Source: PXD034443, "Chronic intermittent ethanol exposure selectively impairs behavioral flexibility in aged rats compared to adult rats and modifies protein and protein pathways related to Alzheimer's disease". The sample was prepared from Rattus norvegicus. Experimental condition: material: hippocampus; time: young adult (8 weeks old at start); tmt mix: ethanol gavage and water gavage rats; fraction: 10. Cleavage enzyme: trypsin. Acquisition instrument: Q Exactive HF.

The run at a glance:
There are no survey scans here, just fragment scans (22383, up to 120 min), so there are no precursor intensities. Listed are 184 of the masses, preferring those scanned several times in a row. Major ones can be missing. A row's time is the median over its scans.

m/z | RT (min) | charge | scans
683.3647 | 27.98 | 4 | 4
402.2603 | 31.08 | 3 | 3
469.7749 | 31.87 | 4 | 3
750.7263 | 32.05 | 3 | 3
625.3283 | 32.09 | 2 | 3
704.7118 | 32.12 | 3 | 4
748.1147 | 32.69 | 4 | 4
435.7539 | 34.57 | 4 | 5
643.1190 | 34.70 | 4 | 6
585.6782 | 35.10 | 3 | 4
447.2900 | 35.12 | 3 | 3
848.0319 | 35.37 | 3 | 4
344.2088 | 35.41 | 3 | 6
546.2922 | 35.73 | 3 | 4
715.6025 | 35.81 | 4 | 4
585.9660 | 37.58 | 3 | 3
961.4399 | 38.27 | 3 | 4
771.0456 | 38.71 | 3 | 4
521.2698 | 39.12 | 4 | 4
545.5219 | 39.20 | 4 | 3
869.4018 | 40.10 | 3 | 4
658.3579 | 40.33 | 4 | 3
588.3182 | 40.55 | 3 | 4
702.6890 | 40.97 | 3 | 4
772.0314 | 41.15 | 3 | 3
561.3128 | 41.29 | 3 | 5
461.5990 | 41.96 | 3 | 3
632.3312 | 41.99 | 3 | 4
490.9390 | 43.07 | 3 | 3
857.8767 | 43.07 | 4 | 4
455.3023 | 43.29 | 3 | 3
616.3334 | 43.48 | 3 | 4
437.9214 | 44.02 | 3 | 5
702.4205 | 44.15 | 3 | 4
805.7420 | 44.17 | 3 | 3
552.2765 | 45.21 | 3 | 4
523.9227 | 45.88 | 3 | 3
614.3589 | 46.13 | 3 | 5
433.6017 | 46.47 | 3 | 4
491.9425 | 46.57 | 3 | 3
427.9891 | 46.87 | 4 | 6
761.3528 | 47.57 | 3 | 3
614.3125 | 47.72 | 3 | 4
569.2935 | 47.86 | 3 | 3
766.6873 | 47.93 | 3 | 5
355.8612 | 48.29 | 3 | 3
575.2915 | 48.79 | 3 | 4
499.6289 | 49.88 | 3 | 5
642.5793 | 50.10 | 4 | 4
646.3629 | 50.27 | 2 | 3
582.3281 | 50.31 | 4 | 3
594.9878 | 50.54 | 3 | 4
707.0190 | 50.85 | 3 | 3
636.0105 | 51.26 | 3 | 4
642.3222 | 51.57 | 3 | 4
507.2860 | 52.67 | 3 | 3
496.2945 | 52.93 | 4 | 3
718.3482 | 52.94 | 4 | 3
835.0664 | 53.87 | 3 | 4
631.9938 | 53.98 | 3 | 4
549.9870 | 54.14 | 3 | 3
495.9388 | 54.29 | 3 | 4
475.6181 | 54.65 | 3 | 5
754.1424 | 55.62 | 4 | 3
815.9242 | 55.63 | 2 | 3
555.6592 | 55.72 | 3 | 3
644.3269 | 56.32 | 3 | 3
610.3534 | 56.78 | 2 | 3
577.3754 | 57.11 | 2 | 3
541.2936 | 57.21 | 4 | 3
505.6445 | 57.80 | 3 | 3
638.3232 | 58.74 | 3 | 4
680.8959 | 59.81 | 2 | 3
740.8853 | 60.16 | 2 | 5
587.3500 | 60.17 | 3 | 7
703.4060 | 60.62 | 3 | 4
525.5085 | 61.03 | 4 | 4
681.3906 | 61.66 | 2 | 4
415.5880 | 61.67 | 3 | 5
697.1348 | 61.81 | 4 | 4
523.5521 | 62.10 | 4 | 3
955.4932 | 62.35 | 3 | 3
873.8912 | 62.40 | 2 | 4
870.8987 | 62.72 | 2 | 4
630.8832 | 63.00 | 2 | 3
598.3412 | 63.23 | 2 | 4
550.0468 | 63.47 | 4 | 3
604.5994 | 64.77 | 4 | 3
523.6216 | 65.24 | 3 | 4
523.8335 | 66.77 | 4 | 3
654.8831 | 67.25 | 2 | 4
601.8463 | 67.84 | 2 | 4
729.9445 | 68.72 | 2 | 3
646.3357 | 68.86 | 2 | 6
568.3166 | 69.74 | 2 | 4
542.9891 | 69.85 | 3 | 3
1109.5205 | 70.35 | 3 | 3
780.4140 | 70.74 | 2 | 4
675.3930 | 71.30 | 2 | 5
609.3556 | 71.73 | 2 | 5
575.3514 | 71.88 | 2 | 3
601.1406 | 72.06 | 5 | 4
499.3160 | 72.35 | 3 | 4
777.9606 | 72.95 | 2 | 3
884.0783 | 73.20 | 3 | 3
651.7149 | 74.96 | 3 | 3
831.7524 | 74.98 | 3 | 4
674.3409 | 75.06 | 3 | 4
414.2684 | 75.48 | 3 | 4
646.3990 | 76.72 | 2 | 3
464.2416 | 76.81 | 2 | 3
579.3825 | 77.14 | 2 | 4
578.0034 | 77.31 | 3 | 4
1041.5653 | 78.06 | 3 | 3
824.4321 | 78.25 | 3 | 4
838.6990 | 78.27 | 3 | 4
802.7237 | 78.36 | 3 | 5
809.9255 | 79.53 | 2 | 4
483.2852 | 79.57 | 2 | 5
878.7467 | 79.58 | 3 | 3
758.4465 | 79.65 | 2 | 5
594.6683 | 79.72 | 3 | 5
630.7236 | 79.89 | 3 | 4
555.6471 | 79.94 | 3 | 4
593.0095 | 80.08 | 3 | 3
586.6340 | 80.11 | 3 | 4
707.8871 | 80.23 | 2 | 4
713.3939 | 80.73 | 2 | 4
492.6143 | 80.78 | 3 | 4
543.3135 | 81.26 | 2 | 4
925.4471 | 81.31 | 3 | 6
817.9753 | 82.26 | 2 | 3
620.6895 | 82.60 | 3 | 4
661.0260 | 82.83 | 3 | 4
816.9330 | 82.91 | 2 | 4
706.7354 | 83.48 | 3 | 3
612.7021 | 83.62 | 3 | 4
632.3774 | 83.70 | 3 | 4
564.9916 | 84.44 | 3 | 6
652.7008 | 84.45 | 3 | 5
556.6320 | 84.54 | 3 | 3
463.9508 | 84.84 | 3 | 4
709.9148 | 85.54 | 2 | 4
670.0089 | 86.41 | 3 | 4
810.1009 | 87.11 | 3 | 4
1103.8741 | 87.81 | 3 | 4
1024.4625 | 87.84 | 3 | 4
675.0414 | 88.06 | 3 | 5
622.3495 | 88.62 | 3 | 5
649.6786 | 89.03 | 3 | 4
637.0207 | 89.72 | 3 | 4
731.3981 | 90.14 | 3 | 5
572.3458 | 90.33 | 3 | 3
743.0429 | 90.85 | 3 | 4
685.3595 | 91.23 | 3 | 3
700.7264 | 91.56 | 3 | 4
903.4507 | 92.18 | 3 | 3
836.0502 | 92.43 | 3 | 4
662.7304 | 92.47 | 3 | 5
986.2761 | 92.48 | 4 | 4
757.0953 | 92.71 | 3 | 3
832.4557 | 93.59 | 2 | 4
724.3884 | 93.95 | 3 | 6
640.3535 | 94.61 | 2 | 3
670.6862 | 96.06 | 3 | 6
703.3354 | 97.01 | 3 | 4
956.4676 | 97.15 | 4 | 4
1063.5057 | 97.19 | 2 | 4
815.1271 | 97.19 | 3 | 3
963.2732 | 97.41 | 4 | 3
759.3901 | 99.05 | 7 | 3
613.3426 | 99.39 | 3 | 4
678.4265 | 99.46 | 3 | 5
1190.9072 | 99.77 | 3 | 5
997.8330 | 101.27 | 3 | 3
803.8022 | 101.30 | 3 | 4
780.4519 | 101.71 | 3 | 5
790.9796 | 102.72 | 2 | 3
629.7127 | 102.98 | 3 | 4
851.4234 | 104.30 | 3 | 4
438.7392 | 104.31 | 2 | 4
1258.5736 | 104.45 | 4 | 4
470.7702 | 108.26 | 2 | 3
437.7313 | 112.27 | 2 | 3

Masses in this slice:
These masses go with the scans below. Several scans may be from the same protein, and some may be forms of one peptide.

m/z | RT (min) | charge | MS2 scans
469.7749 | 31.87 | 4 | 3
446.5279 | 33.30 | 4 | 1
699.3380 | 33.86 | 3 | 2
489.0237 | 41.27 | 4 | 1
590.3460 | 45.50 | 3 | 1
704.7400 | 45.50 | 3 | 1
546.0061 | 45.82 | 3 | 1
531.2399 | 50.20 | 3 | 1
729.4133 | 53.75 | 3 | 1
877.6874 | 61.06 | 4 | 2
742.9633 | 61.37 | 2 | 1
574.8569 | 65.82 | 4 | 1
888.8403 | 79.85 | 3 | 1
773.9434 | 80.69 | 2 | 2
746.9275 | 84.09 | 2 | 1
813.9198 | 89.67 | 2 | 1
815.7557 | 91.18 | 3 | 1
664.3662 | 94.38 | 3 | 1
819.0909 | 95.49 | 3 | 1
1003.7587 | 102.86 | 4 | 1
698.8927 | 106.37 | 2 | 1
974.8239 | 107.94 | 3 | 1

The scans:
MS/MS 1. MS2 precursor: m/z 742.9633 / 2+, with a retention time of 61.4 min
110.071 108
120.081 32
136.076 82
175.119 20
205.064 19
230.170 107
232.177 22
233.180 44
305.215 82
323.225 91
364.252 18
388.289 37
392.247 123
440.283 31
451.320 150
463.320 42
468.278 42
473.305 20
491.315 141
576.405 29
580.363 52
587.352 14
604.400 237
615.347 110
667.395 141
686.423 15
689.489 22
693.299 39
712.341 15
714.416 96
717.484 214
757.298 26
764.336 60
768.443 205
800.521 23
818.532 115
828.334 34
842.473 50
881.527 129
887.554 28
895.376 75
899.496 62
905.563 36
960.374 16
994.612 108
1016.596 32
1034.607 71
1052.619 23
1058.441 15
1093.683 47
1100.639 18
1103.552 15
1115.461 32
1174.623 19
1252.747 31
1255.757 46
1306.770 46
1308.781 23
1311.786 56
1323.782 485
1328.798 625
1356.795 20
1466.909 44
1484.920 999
Marked peaks:
- y1, 451.32
- y2, 580.36
- y3, 667.40
- y4, 768.44
- y5, 881.53
- y6, 994.61
- y7, 1093.68
- b1, 392.25
- b2, 491.32
- b3, 604.40
- b4, 717.48
- b5, 818.53
- b6, 905.56
- b7, 1034.61
- b2-H2O, 473.31
- b5-H2O, 800.52
- b6-H2O, 887.55
- b7-H2O, 1016.60
- a1, 364.25
- a2, 463.32
- a3, 576.41
- a4, 689.49
- parent, 1484.92
- intact tag, 305.22
Candidates, best first:
1) (+304.21)-SVLLTSEK(+304.21): 0.99
Source protein: Sorbin and SH3 domain containing 1 (Sorbs1, A0ABK0LDC1)

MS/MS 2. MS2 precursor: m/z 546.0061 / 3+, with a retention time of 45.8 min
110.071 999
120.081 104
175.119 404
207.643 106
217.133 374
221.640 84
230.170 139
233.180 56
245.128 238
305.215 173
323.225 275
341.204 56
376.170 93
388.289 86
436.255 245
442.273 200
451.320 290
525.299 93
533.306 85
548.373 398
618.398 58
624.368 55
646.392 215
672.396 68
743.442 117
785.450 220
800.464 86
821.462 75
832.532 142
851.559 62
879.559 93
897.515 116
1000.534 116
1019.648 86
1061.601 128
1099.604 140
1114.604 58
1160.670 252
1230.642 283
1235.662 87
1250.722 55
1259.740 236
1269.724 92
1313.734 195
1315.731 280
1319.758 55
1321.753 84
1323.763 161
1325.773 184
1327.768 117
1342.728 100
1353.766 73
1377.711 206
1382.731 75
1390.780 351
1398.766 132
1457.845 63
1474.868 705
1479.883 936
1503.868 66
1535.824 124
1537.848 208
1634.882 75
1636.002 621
Marked peaks:
- y1, 175.12
- y7, 785.45
- b2, 851.56
- b4, 1019.65
- parent, 1636.00
- intact tag, 305.22
Candidates, best first:
1) (+304.21)-NK(+304.21)PAITIDR: 0.90
Source protein: Glutamate receptor-interacting protein 2 (Grip2, Q9WTW1)
Another precursor seems to contribute: (+304.21)-YGVNPGPIVGTTR, 3+, precursor 545.64. Ions: b2 525.30, y5 533.31, b3 624.37, y6 646.39, y7 743.44, y8 800.46, y9 897.52

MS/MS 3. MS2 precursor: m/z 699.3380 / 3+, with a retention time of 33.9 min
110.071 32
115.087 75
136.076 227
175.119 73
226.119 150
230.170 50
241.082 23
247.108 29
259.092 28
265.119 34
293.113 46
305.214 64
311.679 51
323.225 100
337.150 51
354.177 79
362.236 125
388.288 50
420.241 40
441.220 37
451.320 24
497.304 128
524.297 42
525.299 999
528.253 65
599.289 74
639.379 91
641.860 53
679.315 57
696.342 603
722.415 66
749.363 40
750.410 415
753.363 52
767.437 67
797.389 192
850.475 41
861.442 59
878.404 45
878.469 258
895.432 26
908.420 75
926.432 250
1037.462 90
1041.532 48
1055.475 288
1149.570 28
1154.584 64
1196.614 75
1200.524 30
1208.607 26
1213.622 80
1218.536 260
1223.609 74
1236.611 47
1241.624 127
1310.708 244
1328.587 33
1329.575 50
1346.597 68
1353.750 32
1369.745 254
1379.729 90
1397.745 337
Marked peaks:
- y1, 175.12
- y3, 441.22
- y4, 528.25
- y5, 599.29
- y6, 696.34
- y7, 797.39
- y8, 926.43
- y9, 1055.48
- y10, 1218.54
- y11, 1346.60
- b1, 362.24
- b2, 525.30
- b4, 750.41
- b5, 878.47
- b6, 1041.53
- y6-NH3, 679.32
- y8-H2O, 908.42
- y9-H2O, 1037.46
- y10-H2O, 1200.52
- y11-H2O, 1328.59
- y11-NH3, 1329.58
- b5-NH3, 861.44
- a2, 497.30
- a4, 722.42
- a5, 850.48
- PQ internal, 226.12
- EE-H2O internal, 241.08
- EE internal, 259.09
- YE-CO internal, 265.12
- YE internal, 293.11
- PQQ internal, 354.18
- Imm-H, 110.07
- Imm-Y, 136.08
- intact tag, 305.21
Candidates, best first:
1) (+304.21)-GYPQQYEETPASHER: 0.99
Source protein: Protein Shroom2 (Shroom2, Q7TP36)

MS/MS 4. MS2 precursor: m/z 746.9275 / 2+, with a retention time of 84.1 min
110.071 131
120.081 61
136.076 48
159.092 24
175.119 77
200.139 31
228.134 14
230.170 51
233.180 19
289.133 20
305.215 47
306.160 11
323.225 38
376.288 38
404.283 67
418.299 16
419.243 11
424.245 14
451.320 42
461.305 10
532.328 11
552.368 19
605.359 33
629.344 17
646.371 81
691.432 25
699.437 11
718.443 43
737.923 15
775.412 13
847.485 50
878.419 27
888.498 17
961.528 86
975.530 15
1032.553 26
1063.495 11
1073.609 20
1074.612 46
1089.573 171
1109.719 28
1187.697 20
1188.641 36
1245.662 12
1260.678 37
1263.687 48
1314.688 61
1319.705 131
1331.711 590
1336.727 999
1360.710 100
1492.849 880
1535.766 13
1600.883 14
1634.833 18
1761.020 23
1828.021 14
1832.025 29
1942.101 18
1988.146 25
Marked peaks:
- y1, 175.12
- y2, 306.16
- y3, 419.24
- y4, 532.33
- y5, 646.37
- y6, 775.41
- y7, 888.50
- y8, 975.53
- y9, 1032.55
- y10, 1089.57
- b1, 404.28
- b2, 461.31
- b4, 605.36
- b5, 718.44
- b6, 847.49
- b7, 961.53
- b8, 1074.61
- b9, 1187.70
- y2-NH3, 289.13
- y5-NH3, 629.34
- a1, 376.29
- parent-H2O++, 737.92
- parent, 1492.85
- intact tag, 305.22
Candidates, best first:
1) (+304.21)-VGGSIENLLMR: 0.99
Source protein: Sorbin and SH3 domain containing 1 (Sorbs1, A0ABK0LDC1)

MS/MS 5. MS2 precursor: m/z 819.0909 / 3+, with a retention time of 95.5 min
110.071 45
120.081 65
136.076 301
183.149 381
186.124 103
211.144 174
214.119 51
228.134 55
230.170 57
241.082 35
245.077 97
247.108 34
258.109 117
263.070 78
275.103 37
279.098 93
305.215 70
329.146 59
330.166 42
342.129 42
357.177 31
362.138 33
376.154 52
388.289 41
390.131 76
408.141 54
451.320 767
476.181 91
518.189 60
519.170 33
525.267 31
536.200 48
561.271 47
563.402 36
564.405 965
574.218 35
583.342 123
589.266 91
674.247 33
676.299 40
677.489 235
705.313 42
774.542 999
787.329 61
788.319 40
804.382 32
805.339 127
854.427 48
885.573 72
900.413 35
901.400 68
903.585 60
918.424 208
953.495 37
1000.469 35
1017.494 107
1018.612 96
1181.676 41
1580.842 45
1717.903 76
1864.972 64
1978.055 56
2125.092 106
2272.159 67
Marked peaks:
- y1, 451.32
- y2, 564.41
- y3, 677.49
- y4, 774.54
- y5, 903.59
- y6, 1018.61
- y7, 1181.68
- b2, 214.12
- b3, 329.15
- b4, 476.18
- b5, 589.27
- b6, 676.30
- b7, 805.34
- b8, 918.42
- b9, 1017.49
- y5-H2O, 885.57
- b5-CH4SO, 525.27
- b7-H2O, 787.33
- b7-NH3, 788.32
- b8-CH4SO, 854.43
- b8-H2O, 900.41
- b8-NH3, 901.40
- b9-CH4SO, 953.50
- b9-NH3, 1000.47
- a2, 186.12
- a5, 561.27
- PI-CO internal, 183.15
- PI internal, 211.14
- VQ internal, 228.13
- DE internal, 245.08
- QE internal, 258.11
- DM(+15.99) internal, 263.07
- YD internal, 279.10
- LSE internal, 330.17
- DEP internal, 342.13
- VQE internal, 357.18
- VDM(+15.99) internal, 362.14
- DM(+15.99)L internal, 376.15
- EYD-H2O internal, 390.13
- EYD internal, 408.14
- QEYD internal, 536.20
- Imm-Y, 136.08
- intact tag, 305.22
Candidates, best first:
1) NVDM(+15.99)LSELVQEYDEPILK(+304.21): 0.99
Source protein: Nucleosome assembly protein 1-like 4 (Nap1l4, Q5U2Z3)

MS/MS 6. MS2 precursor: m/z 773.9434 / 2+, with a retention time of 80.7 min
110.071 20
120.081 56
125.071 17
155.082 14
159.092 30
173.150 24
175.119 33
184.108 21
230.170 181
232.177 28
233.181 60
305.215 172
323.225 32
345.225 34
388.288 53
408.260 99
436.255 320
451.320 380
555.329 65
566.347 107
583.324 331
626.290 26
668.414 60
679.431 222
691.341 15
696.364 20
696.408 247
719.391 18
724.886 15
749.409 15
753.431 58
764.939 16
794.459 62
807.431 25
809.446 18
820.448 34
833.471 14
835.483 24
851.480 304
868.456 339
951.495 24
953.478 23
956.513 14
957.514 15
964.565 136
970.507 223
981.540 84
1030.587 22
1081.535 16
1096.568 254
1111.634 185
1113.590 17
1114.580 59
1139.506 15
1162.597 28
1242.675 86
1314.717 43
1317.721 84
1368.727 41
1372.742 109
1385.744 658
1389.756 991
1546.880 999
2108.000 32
Marked peaks:
- y1, 451.32
- y2, 566.35
- y3, 679.43
- y4, 794.46
- y5, 851.48
- y6, 964.57
- y7, 1111.63
- b1, 436.26
- b2, 583.32
- b3, 696.41
- b4, 753.43
- b5, 868.46
- b6, 981.54
- b7, 1096.57
- y5-H2O, 833.47
- a1, 408.26
- a2, 555.33
- a3, 668.41
- parent-H2O++, 764.94
- parent, 1546.88
- Imm-F, 120.08
- intact tag, 305.22
Candidates, best first:
1) (+304.21)-MFIGDLDK(+304.21): 0.99
Source protein: Protein Shroom2 (Shroom2, Q7TP36)

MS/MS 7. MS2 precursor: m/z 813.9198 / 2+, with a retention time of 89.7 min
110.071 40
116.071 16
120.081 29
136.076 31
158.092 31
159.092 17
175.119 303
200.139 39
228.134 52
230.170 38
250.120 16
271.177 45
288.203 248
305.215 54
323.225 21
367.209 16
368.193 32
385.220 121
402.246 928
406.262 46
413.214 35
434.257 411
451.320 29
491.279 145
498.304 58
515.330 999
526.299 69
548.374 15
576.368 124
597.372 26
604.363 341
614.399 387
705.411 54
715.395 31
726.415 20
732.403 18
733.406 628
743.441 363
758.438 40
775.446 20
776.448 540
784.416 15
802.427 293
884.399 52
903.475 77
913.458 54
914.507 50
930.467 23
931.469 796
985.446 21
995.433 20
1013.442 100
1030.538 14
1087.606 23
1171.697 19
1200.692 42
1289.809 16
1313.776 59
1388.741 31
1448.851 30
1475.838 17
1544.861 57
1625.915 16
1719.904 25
Marked peaks:
- y1, 175.12
- y2, 288.20
- y3, 402.25
- y4, 515.33
- y5, 614.40
- y6, 743.44
- b1, 434.26
- b2, 491.28
- b3, 604.36
- b4, 733.41
- b5, 884.40
- b6, 1013.44
- y1-NH3, 158.09
- y2-NH3, 271.18
- y3-NH3, 385.22
- y4-NH3, 498.30
- y5-NH3, 597.37
- y6-NH3, 726.42
- b4-H2O, 715.40
- b6-H2O, 995.43
- a1, 406.26
- a3, 576.37
- a4, 705.41
- a6, 985.45
- IN-CO internal, 200.14
- IN internal, 228.13
- intact tag, 305.22
Candidates, best first:
1) (+304.21)-EGIEC(+47.98)EVINLR: 0.90
Source protein: Pyruvate dehydrogenase E1 component subunit beta, mitochondrial (Pdhb, P49432)

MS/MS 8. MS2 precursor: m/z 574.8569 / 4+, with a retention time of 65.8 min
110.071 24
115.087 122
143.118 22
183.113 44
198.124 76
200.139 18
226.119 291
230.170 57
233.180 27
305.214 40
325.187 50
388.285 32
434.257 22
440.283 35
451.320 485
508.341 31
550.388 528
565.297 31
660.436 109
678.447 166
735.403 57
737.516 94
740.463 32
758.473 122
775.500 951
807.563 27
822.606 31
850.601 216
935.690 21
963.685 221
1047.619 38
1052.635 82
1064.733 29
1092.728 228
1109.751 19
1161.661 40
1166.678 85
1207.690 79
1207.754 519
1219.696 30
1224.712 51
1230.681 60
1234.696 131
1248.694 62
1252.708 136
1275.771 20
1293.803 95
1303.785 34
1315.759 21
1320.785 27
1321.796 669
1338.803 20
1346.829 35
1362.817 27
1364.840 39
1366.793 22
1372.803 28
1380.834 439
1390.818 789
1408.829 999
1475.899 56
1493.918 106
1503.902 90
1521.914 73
Marked peaks:
- y1, 451.32
- y2, 550.39
- y3, 678.45
- y4, 775.50
- b1, 737.52
- b2, 850.60
- b3, 963.69
- b4, 1092.73
- b5, 1207.75
- b6, 1321.80
- b7, 1408.83
- b8, 1521.91
- y3-H2O, 660.44
- y4-NH3, 758.47
- b6-H2O, 1303.79
- b7-H2O, 1390.82
- b8-H2O, 1503.90
- a2, 822.61
- a3, 935.69
- a4, 1064.73
- a6, 1293.80
- a7, 1380.83
- a8, 1493.92
- PQ-CO internal, 198.12
- PQ internal, 226.12
- PQV internal, 325.19
- intact tag, 305.21
Candidates, best first:
1) (+304.21)-K(+304.21)ILEDNSIPQVK(+304.21): 0.99
Source protein: Pyruvate dehydrogenase E1 component subunit beta, mitochondrial (Pdhb, P49432)

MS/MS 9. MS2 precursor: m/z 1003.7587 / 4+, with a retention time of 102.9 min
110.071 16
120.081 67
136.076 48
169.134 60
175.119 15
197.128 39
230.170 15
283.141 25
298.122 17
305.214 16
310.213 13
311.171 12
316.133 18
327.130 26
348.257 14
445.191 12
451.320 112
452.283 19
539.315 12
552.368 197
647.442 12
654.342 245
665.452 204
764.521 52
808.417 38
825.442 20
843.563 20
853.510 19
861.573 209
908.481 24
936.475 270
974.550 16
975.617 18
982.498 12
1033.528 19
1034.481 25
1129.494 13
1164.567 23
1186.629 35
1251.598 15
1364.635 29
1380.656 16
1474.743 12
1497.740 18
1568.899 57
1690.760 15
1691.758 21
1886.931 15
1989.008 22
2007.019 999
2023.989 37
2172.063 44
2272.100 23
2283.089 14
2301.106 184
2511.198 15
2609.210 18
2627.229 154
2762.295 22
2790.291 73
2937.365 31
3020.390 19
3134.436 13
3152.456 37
Marked peaks:
- y1, 451.32
- y2, 552.37
- y3, 665.45
- y4, 764.52
- y5, 861.57
- y6, 975.62
- b1, 452.28
- b2, 539.32
- b3, 654.34
- b5, 808.42
- b6, 936.48
- b7, 1033.53
- b8, 1164.57
- b9, 1251.60
- b11, 1497.74
- b14, 1886.93
- b15, 2023.99
- b19, 2511.20
- y3-H2O, 647.44
- y5-H2O, 843.56
- b10-H2O, 1380.66
- b17-NH3, 2283.09
- b20-NH3, 2609.21
- b23-NH3, 3020.39
- b24-NH3, 3134.44
- a6, 908.48
- PV-CO internal, 169.13
- PV internal, 197.13
- PGQ internal, 283.14
- PMS-H2O internal, 298.12
- PVL internal, 310.21
- NPV internal, 311.17
- PMS internal, 316.13
- PND internal, 327.13
- Imm-H, 110.07
- Imm-F, 120.08
- Imm-Y, 136.08
- intact tag, 305.21
Candidates, best first:
1) (+304.21)-FSDPGQPMSFVLEFHFEPNDYFTNPVLTK(+304.21): 0.99
Source protein: Nucleosome assembly protein 1-like 4 (Nap1l4, Q5U2Z3)

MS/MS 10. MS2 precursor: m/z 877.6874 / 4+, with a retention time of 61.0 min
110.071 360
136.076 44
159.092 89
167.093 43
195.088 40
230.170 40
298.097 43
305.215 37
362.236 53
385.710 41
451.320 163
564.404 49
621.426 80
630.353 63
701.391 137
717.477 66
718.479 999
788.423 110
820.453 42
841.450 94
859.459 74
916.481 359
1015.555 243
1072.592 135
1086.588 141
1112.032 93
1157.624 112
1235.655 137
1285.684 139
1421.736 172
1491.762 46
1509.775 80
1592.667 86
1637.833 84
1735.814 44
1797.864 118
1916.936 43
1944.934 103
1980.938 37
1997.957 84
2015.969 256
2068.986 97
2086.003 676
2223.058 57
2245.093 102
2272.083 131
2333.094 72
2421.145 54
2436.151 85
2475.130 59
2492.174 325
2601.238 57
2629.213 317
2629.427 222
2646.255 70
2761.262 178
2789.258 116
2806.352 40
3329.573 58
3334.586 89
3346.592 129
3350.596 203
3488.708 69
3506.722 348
Marked peaks:
- y1, 451.32
- y2, 564.40
- y3, 621.43
- y4, 718.48
- y7, 1072.59
- y8, 1235.66
- y9, 1421.74
- y15, 2086.00
- y16, 2223.06
- y16++, 1112.03
- b1, 362.24
- b4, 630.35
- b5, 701.39
- b6, 788.42
- b7, 859.46
- b8, 916.48
- b9, 1015.56
- b10, 1086.59
- b11, 1157.62
- b12, 1285.68
- b14, 1509.78
- b15, 1637.83
- b16, 1797.86
- b17, 1944.93
- b18, 2015.97
- b21, 2436.15
- y17-H2O, 2333.09
- b7-H2O, 841.45
- b14-H2O, 1491.76
- b18-H2O, 1997.96
- b19-H2O, 2068.99
- a17, 1916.94
- GH-CO internal, 167.09
- GH internal, 195.09
- HC(+57.02) internal, 298.10
- Imm-H, 110.07
- Imm-Y, 136.08
- Imm-W, 159.09
- intact tag, 305.22
Candidates, best first:
1) (+304.21)-GPNGASAGVAAQHSQC(+57.02)FAAWYGHC(+57.02)PGLK(+304.21): 0.99
Source protein: Pyruvate dehydrogenase E1 component subunit beta, mitochondrial (Pdhb, P49432)

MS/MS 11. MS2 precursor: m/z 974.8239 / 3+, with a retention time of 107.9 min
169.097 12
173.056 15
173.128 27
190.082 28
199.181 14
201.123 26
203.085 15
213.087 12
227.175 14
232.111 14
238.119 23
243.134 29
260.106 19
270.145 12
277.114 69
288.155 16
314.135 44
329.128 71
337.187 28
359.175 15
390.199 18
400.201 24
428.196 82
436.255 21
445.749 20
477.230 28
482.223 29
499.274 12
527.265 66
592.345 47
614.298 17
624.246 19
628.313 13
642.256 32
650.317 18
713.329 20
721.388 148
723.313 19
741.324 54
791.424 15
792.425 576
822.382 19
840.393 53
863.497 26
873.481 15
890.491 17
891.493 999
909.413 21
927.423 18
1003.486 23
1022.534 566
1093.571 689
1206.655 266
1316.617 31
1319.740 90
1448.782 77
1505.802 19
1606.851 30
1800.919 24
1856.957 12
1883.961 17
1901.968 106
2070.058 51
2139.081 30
Marked peaks: -
Candidates, best first: no peptide assigned

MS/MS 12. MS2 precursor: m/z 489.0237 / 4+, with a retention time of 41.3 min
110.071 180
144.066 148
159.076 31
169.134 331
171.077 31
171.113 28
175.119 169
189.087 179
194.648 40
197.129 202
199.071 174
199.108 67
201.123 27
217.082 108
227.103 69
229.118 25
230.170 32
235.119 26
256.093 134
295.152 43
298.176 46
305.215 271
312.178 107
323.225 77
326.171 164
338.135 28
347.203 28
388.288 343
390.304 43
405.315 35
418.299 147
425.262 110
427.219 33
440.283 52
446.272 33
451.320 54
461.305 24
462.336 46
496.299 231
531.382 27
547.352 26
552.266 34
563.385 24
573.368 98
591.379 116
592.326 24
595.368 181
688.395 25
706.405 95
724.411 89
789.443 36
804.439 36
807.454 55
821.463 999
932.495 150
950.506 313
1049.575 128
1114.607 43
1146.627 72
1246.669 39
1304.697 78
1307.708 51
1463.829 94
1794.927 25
Marked peaks:
- y1, 175.12
- y2, 312.18
- y3, 425.26
- y4, 496.30
- y5, 595.37
- y6, 724.41
- y7, 821.46
- y8, 950.51
- y9, 1049.58
- y10, 1146.63
- b2, 217.08
- b4, 706.41
- b5, 807.45
- y2-NH3, 295.15
- y7-NH3, 804.44
- y8-H2O, 932.50
- b2-H2O, 199.07
- b3-H2O, 256.09
- b4-H2O, 688.40
- b5-H2O, 789.44
- b8-H2O, 1114.61
- a2, 189.09
- TG internal, 159.08
- PV-CO internal, 169.13
- VA internal, 171.11
- PV internal, 197.13
- TP internal, 199.11
- VE-CO internal, 201.12
- EP internal, 227.10
- VE internal, 229.12
- TPV internal, 298.18
- PVE internal, 326.17
- TPVE internal, 427.22
- PVEPE internal, 552.27
- TGK(+304.21)-H2O internal, 573.37
- TGK(+304.21) internal, 591.38
- Imm-H, 110.07
- intact tag, 305.22
Candidates, best first:
1) DTGK(+304.21)TPVEPEVAIHR: 0.99
Source protein: Small ribosomal subunit protein uS10 (Rps20, P60868)

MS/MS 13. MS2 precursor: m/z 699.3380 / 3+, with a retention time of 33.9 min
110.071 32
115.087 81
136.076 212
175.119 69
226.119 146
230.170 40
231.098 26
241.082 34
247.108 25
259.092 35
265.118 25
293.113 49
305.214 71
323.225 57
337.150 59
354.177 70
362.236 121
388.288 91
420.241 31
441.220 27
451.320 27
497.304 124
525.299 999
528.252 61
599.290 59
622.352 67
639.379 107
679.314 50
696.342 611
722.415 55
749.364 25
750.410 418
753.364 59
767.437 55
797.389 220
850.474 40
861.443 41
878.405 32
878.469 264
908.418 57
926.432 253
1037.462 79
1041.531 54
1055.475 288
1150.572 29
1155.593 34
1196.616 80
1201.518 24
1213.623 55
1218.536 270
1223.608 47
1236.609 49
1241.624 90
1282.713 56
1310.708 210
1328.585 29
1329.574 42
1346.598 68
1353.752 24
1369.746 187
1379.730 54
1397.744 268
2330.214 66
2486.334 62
Same precursor as scan 3 and at about the same time. Shared peaks include scan 3's y4, y5, y6, y7, y8, y9, y10 and y11.
Marked peaks:
- y1, 175.12
- y3, 441.22
- y4, 528.25
- y5, 599.29
- y6, 696.34
- y7, 797.39
- y8, 926.43
- y9, 1055.48
- y10, 1218.54
- y11, 1346.60
- b1, 362.24
- b2, 525.30
- b3, 622.35
- b4, 750.41
- b5, 878.47
- b6, 1041.53
- y6-NH3, 679.31
- y8-H2O, 908.42
- y9-H2O, 1037.46
- y10-NH3, 1201.52
- y11-H2O, 1328.59
- y11-NH3, 1329.57
- b5-NH3, 861.44
- a2, 497.30
- a4, 722.42
- a5, 850.47
- PQ internal, 226.12
- ET internal, 231.10
- EE-H2O internal, 241.08
- EE internal, 259.09
- YE-CO internal, 265.12
- YE internal, 293.11
- PQQ internal, 354.18
- Imm-H, 110.07
- Imm-Y, 136.08
- intact tag, 305.21
Candidates, best first:
1) (+304.21)-GYPQQYEETPASHER: 0.99
Source protein: Protein Shroom2 (Shroom2, Q7TP36)

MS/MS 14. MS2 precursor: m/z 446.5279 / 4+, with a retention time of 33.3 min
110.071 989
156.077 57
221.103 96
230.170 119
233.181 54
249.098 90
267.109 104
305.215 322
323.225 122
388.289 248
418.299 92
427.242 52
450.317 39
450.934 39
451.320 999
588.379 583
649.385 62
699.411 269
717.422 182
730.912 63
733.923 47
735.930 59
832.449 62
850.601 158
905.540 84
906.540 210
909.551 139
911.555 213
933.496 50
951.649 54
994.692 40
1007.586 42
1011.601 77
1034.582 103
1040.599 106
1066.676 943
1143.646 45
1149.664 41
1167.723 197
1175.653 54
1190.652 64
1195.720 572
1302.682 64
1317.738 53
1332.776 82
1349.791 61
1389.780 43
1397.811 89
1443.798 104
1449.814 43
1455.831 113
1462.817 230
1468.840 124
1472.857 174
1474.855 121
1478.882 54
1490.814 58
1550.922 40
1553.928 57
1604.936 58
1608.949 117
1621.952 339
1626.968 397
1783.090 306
Marked peaks:
- y1, 451.32
- y2, 588.38
- y3, 717.42
- y4, 832.45
- y5, 933.50
- b1, 418.30
- b2, 850.60
- b3, 951.65
- b4, 1066.68
- b5, 1195.72
- b6, 1332.78
- y3-H2O, 699.41
- a5, 1167.72
- parent, 1783.09
- EH-H2O internal, 249.10
- EH internal, 267.11
- K(+304.21)TD internal, 649.39
- Imm-H, 110.07
- intact tag, 305.22
Candidates, best first:
1) (+304.21)-LK(+304.21)TDEHK(+304.21): 0.99
Source protein: AN1-type zinc finger protein 1 (Zfand1, A6IH39)

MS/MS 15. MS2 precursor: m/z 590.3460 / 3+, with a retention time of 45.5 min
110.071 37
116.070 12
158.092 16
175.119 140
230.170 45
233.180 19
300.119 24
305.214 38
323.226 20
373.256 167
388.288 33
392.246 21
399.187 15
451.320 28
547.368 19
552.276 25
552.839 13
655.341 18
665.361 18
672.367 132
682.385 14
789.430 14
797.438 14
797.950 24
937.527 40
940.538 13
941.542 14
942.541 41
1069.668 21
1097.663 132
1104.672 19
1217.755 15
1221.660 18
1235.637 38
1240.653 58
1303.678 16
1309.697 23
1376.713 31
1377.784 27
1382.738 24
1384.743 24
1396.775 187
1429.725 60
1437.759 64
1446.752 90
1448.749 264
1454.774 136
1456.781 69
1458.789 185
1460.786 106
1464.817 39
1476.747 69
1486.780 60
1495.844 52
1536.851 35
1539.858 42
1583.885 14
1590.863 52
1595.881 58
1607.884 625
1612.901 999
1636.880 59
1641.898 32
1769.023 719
Marked peaks:
- y1, 175.12
- y3, 373.26
- y6, 672.37
- y7, 1104.67
- y7++, 552.84
- y8, 1217.76
- y9, 1377.78
- b1, 392.25
- b2, 552.28
- b3, 665.36
- b4, 1097.66
- b7, 1396.78
- b8, 1495.84
- y1-NH3, 158.09
- y6-NH3, 655.34
- a4, 1069.67
- parent, 1769.02
- intact tag, 305.21
Candidates, best first:
1) (+304.21)-SC(+57.02)LK(+304.21)PSDVVR: 0.99
Source protein: Sorbin and SH3 domain containing 1 (Sorbs1, A0ABK0LDC1)

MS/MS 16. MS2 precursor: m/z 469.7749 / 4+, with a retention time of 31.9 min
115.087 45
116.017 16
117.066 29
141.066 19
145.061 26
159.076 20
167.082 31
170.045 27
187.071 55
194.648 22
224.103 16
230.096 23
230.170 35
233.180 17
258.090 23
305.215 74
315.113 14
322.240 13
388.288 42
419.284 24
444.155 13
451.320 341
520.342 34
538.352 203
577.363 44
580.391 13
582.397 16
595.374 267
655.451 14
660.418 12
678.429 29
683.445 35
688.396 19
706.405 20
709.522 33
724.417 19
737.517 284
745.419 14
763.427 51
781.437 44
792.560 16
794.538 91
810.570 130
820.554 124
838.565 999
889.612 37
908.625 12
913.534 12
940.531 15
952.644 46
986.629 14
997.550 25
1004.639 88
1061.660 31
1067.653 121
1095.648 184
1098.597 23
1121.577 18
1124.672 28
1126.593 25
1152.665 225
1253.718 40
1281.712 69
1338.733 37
Marked peaks:
- y1, 451.32
- y2, 538.35
- y3, 595.37
- y4, 724.42
- y5, 781.44
- b1, 737.52
- b2, 838.57
- b4, 1095.65
- b5, 1152.67
- b6, 1281.71
- b7, 1338.73
- y2-H2O, 520.34
- y3-H2O, 577.36
- y4-H2O, 706.41
- y5-H2O, 763.43
- b2-H2O, 820.55
- a1, 709.52
- a2, 810.57
- a4, 1067.65
- a5, 1124.67
- a6, 1253.72
- GS-CO internal, 117.07
- GS internal, 145.06
- GE-CO internal, 159.08
- GE internal, 187.07
- PC(+57.02)-CO internal, 230.10
- PC(+57.02) internal, 258.09
- PC(+57.02)G internal, 315.11
- PC(+57.02)GE internal, 444.16
- intact tag, 305.22
Candidates, best first:
1) (+304.21)-K(+304.21)TPC(+57.02)GEGSK(+304.21): 0.99
Source protein: Small ribosomal subunit protein uS10 (Rps20, P60868)

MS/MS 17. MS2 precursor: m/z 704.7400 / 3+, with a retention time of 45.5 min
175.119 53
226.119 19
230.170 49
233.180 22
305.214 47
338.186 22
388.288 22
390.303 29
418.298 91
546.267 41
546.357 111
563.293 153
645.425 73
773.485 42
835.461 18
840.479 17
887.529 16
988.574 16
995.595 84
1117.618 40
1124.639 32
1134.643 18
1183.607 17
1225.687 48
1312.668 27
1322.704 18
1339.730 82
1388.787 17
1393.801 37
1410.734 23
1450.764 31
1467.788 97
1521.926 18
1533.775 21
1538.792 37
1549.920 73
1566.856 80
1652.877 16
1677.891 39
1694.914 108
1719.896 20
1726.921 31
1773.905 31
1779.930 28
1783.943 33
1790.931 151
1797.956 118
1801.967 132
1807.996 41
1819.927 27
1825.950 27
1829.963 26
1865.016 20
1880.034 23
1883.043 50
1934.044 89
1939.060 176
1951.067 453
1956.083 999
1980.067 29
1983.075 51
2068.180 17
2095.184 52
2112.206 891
Marked peaks:
- y1, 175.12
- y2, 338.19
- y4, 563.29
- y5, 995.60
- y6, 1124.64
- y7, 1225.69
- y8, 1339.73
- y9, 1467.79
- y10, 1566.86
- y11, 1694.91
- b1, 418.30
- b2, 546.36
- b3, 645.43
- b4, 773.49
- b5, 887.53
- b6, 988.57
- b7, 1117.62
- b8, 1549.92
- y4-NH3, 546.27
- y8-NH3, 1322.70
- y9-NH3, 1450.76
- y11-NH3, 1677.89
- a1, 390.30
- a8, 1521.93
- parent, 2112.21
- intact tag, 305.21
Candidates, best first:
1) (+304.21)-LQVQNTEK(+304.21)PQYR: 0.99
Source protein: Mitochondrial basic amino acids transporter (Slc25a29, Q5HZE0)

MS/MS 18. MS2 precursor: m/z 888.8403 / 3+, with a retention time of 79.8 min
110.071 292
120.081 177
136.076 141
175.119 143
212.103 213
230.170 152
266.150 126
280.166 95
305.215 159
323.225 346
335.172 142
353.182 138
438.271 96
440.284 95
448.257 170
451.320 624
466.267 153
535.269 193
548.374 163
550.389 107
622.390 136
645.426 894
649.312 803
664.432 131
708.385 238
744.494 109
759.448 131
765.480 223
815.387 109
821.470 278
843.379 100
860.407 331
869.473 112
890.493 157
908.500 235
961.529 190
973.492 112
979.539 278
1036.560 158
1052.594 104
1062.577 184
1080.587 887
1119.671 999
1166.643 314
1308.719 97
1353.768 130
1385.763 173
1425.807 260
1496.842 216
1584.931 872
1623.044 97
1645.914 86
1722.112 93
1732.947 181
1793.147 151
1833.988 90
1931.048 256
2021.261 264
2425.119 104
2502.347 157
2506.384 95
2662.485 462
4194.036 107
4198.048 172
Marked peaks:
- y1, 451.32
- y2, 550.39
- y3, 664.43
- y4, 765.48
- y8, 1119.67
- y13, 1584.93
- b5, 708.39
- b6, 821.47
- b7, 908.50
- b8, 979.54
- b9, 1080.59
- b7-H2O, 890.49
- b8-H2O, 961.53
- b9-H2O, 1062.58
- a9, 1052.59
- PPA internal, 266.15
- PPAS internal, 353.18
- PPASL internal, 466.27
- intact tag, 305.22
Candidates, best first:
1) (+304.21)-GSTTGLSATPPASLPGSLTNVK(+304.21): 0.90
Source protein: non-specific serine/threonine protein kinase (Braf, A0ABK0LDY4)

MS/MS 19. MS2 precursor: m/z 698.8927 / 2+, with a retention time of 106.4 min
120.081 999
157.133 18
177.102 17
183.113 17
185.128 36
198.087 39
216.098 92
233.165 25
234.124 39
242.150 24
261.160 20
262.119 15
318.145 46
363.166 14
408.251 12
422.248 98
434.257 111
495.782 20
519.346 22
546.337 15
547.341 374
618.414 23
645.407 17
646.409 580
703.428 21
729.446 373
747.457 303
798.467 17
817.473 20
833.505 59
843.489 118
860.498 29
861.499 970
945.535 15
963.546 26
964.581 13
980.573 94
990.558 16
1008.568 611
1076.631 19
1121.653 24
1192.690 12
Marked peaks: -
Candidates, best first: no confident match

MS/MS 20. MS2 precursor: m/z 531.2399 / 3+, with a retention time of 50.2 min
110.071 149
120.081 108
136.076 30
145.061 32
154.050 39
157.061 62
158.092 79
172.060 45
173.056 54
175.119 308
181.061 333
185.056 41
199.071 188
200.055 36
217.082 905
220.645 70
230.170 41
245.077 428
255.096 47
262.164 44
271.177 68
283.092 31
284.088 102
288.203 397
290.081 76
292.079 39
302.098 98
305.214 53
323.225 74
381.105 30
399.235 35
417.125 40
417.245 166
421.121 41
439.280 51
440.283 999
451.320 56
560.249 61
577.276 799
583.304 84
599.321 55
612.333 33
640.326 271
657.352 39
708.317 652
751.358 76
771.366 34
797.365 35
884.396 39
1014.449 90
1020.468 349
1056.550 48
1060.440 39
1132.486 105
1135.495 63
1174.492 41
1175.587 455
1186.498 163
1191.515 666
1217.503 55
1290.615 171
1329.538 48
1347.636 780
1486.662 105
Marked peaks:
- y1, 175.12
- y2, 288.20
- y3, 417.25
- y4, 577.28
- y5, 708.32
- b5, 884.40
- y1-NH3, 158.09
- y2-NH3, 271.18
- y3-H2O, 399.24
- y4-NH3, 560.25
- EGD-H2O internal, 284.09
- EGD internal, 302.10
- MC(+57.02)E internal, 421.12
- Imm-Y, 136.08
- intact tag, 305.21
Candidates, best first:
1) (+304.21)-DEGDYMC(+57.02)ELR: 0.99
Source protein: Thy-1 membrane glycoprotein (Thy1, P01830)

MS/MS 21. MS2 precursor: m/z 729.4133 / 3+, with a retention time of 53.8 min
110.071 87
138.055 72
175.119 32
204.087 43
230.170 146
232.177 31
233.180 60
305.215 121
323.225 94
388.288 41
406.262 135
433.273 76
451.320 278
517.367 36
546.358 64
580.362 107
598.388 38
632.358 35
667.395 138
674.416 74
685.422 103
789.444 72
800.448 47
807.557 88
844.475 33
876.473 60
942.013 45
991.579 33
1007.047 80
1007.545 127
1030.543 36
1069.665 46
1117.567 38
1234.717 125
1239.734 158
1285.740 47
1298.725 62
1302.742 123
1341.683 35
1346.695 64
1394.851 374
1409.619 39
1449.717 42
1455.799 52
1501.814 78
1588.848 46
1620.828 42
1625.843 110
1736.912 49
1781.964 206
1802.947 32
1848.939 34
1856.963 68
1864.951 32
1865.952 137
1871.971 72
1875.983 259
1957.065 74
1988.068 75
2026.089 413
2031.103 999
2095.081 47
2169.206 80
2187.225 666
Marked peaks:
- y1, 451.32
- y2, 598.39
- y3, 685.42
- y4, 800.45
- y6, 1030.54
- y7, 1117.57
- y10, 1449.72
- b4, 1069.67
- b6, 1285.74
- b8, 1501.81
- b9, 1588.85
- intact tag, 305.22
Candidates, best first:
1) (+304.21)-K(+304.21)AFNSETDSFK(+304.21): 0.90
Source protein: Synergin gamma (Synrg, Q9JKC9)

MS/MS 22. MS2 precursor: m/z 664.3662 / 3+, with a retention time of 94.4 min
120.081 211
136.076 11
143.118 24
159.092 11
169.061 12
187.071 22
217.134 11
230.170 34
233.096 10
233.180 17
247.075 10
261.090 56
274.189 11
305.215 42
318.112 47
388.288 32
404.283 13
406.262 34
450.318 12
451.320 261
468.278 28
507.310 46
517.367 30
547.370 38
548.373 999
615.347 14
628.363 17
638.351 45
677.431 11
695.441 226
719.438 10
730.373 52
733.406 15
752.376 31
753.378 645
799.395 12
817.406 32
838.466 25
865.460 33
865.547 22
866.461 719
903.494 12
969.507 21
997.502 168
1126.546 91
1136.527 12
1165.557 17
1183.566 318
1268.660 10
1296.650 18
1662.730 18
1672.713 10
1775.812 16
Marked peaks:
- y1, 451.32
- y2, 548.37
- y3, 695.44
- y5, 865.55
- b1, 406.26
- b2, 507.31
- b3, 638.35
- b4, 753.38
- b5, 866.46
- b6, 997.50
- b7, 1126.55
- b8, 1183.57
- b9, 1296.65
- y3-H2O, 677.43
- b8-H2O, 1165.56
- a5, 838.47
- a6, 969.51
- a9, 1268.66
- EG-H2O internal, 169.06
- EG internal, 187.07
- TM internal, 233.10
- MD internal, 247.08
- ME internal, 261.09
- MEG internal, 318.11
- Imm-F, 120.08
- intact tag, 305.22
Candidates, best first:
1) (+304.21)-TTMDLMEGIFPK(+304.21): 0.99
Source protein: Protein Shroom2 (Shroom2, Q7TP36)

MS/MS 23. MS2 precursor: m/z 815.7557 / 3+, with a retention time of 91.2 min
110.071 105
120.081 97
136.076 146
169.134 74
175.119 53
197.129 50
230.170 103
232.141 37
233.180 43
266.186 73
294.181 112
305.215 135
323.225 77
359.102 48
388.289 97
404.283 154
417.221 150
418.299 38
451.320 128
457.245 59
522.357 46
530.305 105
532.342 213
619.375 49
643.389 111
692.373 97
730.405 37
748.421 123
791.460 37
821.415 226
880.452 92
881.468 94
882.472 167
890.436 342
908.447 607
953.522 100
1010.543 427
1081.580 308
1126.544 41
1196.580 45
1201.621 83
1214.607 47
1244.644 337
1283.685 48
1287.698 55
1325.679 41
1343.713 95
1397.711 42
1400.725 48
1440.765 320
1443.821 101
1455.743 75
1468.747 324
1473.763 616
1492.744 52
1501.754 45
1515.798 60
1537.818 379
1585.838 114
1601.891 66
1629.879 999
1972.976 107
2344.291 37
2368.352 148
Marked peaks:
- y1, 175.12
- y2, 232.14
- y4, 417.22
- y5, 530.31
- y6, 643.39
- y8, 953.52
- y9, 1010.54
- y10, 1081.58
- y11, 1244.64
- y12, 1343.71
- y13, 1440.77
- y14, 1537.82
- b1, 404.28
- b2, 532.34
- b3, 692.37
- b4, 821.42
- b5, 908.45
- b8, 1201.62
- b11, 1492.74
- b5-H2O, 890.44
- a5, 880.45
- PV-CO internal, 169.13
- PV internal, 197.13
- PPV internal, 294.18
- PPVY internal, 457.25
- Imm-F, 120.08
- Imm-Y, 136.08
- intact tag, 305.22
Candidates, best first:
1) (+304.21)-VQC(+57.02)ESPPVYAGYFLLGQGR: 0.99
Source protein: Extracellular leucine-rich repeat and fibronectin type III domain containing 1 (Elfn1, D3ZZ44)

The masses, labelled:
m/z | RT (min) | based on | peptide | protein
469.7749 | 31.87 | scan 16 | (+304.21)-K(+304.21)TPC(+57.02)GEGSK(+304.21) | Rps20
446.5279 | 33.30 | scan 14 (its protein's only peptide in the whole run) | (+304.21)-LK(+304.21)TDEHK(+304.21) | Zfand1 (rests on one peptide)
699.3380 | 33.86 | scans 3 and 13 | (+304.21)-GYPQQYEETPASHER | Shroom2
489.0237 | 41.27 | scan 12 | DTGK(+304.21)TPVEPEVAIHR | Rps20
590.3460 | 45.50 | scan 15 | (+304.21)-SC(+57.02)LK(+304.21)PSDVVR | Sorbs1
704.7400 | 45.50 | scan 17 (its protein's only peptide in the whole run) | (+304.21)-LQVQNTEK(+304.21)PQYR | Slc25a29 (rests on one peptide)
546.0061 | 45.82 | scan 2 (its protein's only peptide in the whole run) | (+304.21)-NK(+304.21)PAITIDR | Grip2 (rests on one peptide)
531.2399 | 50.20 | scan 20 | (+304.21)-DEGDYMC(+57.02)ELR | Thy1
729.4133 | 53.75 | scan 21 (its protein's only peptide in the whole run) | (+304.21)-K(+304.21)AFNSETDSFK(+304.21) | Synrg (rests on one peptide)
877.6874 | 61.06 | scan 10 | (+304.21)-GPNGASAGVAAQHSQC(+57.02)FAAWYGHC(+57.02)PGLK(+304.21) | Pdhb
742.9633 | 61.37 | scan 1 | (+304.21)-SVLLTSEK(+304.21) | Sorbs1
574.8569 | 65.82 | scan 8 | (+304.21)-K(+304.21)ILEDNSIPQVK(+304.21) | Pdhb
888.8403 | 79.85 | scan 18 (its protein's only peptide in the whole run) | (+304.21)-GSTTGLSATPPASLPGSLTNVK(+304.21) | Braf (rests on one peptide)
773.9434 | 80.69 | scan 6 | (+304.21)-MFIGDLDK(+304.21) | Shroom2
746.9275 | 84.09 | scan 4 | (+304.21)-VGGSIENLLMR | Sorbs1
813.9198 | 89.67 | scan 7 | (+304.21)-EGIEC(+47.98)EVINLR | Pdhb
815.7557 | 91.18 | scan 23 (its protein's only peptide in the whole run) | (+304.21)-VQC(+57.02)ESPPVYAGYFLLGQGR | Elfn1 (rests on one peptide)
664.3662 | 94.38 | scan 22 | (+304.21)-TTMDLMEGIFPK(+304.21) | Shroom2
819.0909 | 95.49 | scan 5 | NVDM(+15.99)LSELVQEYDEPILK(+304.21) | Nap1l4
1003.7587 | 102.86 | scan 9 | (+304.21)-FSDPGQPMSFVLEFHFEPNDYFTNPVLTK(+304.21) | Nap1l4
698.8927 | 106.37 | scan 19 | unknown | -
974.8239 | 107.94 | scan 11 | unknown | -

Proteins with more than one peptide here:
- Scans 1, 4 and 15: 3 peptides of Sorbin and SH3 domain containing 1 (Sorbs1, A0ABK0LDC1). These scans cover residues 606-613, 635-645 and 1461-1470 of its 1623 residues.
- Scans 3, 6, 13 and 22: 3 peptides of Protein Shroom2 (Shroom2, Q7TP36). These scans cover residues 409-423, 1117-1128 and 1297-1304 of its 1423 residues.
- Scans 5 and 9: 2 peptides of Nucleosome assembly protein 1-like 4 (Nap1l4, Q5U2Z3). These scans cover residues 169-186 and 195-223 of its 386 residues.
- Scans 7, 8 and 10: 3 peptides of Pyruvate dehydrogenase E1 component subunit beta, mitochondrial (Pdhb, P49432). These scans cover residues 146-173, 259-269 and 336-347 of its 359 residues.
- Scans 12 and 16: 2 peptides of Small ribosomal subunit protein uS10 (Rps20, P60868). These scans cover residues 5-19 and 67-75 of its 119 residues.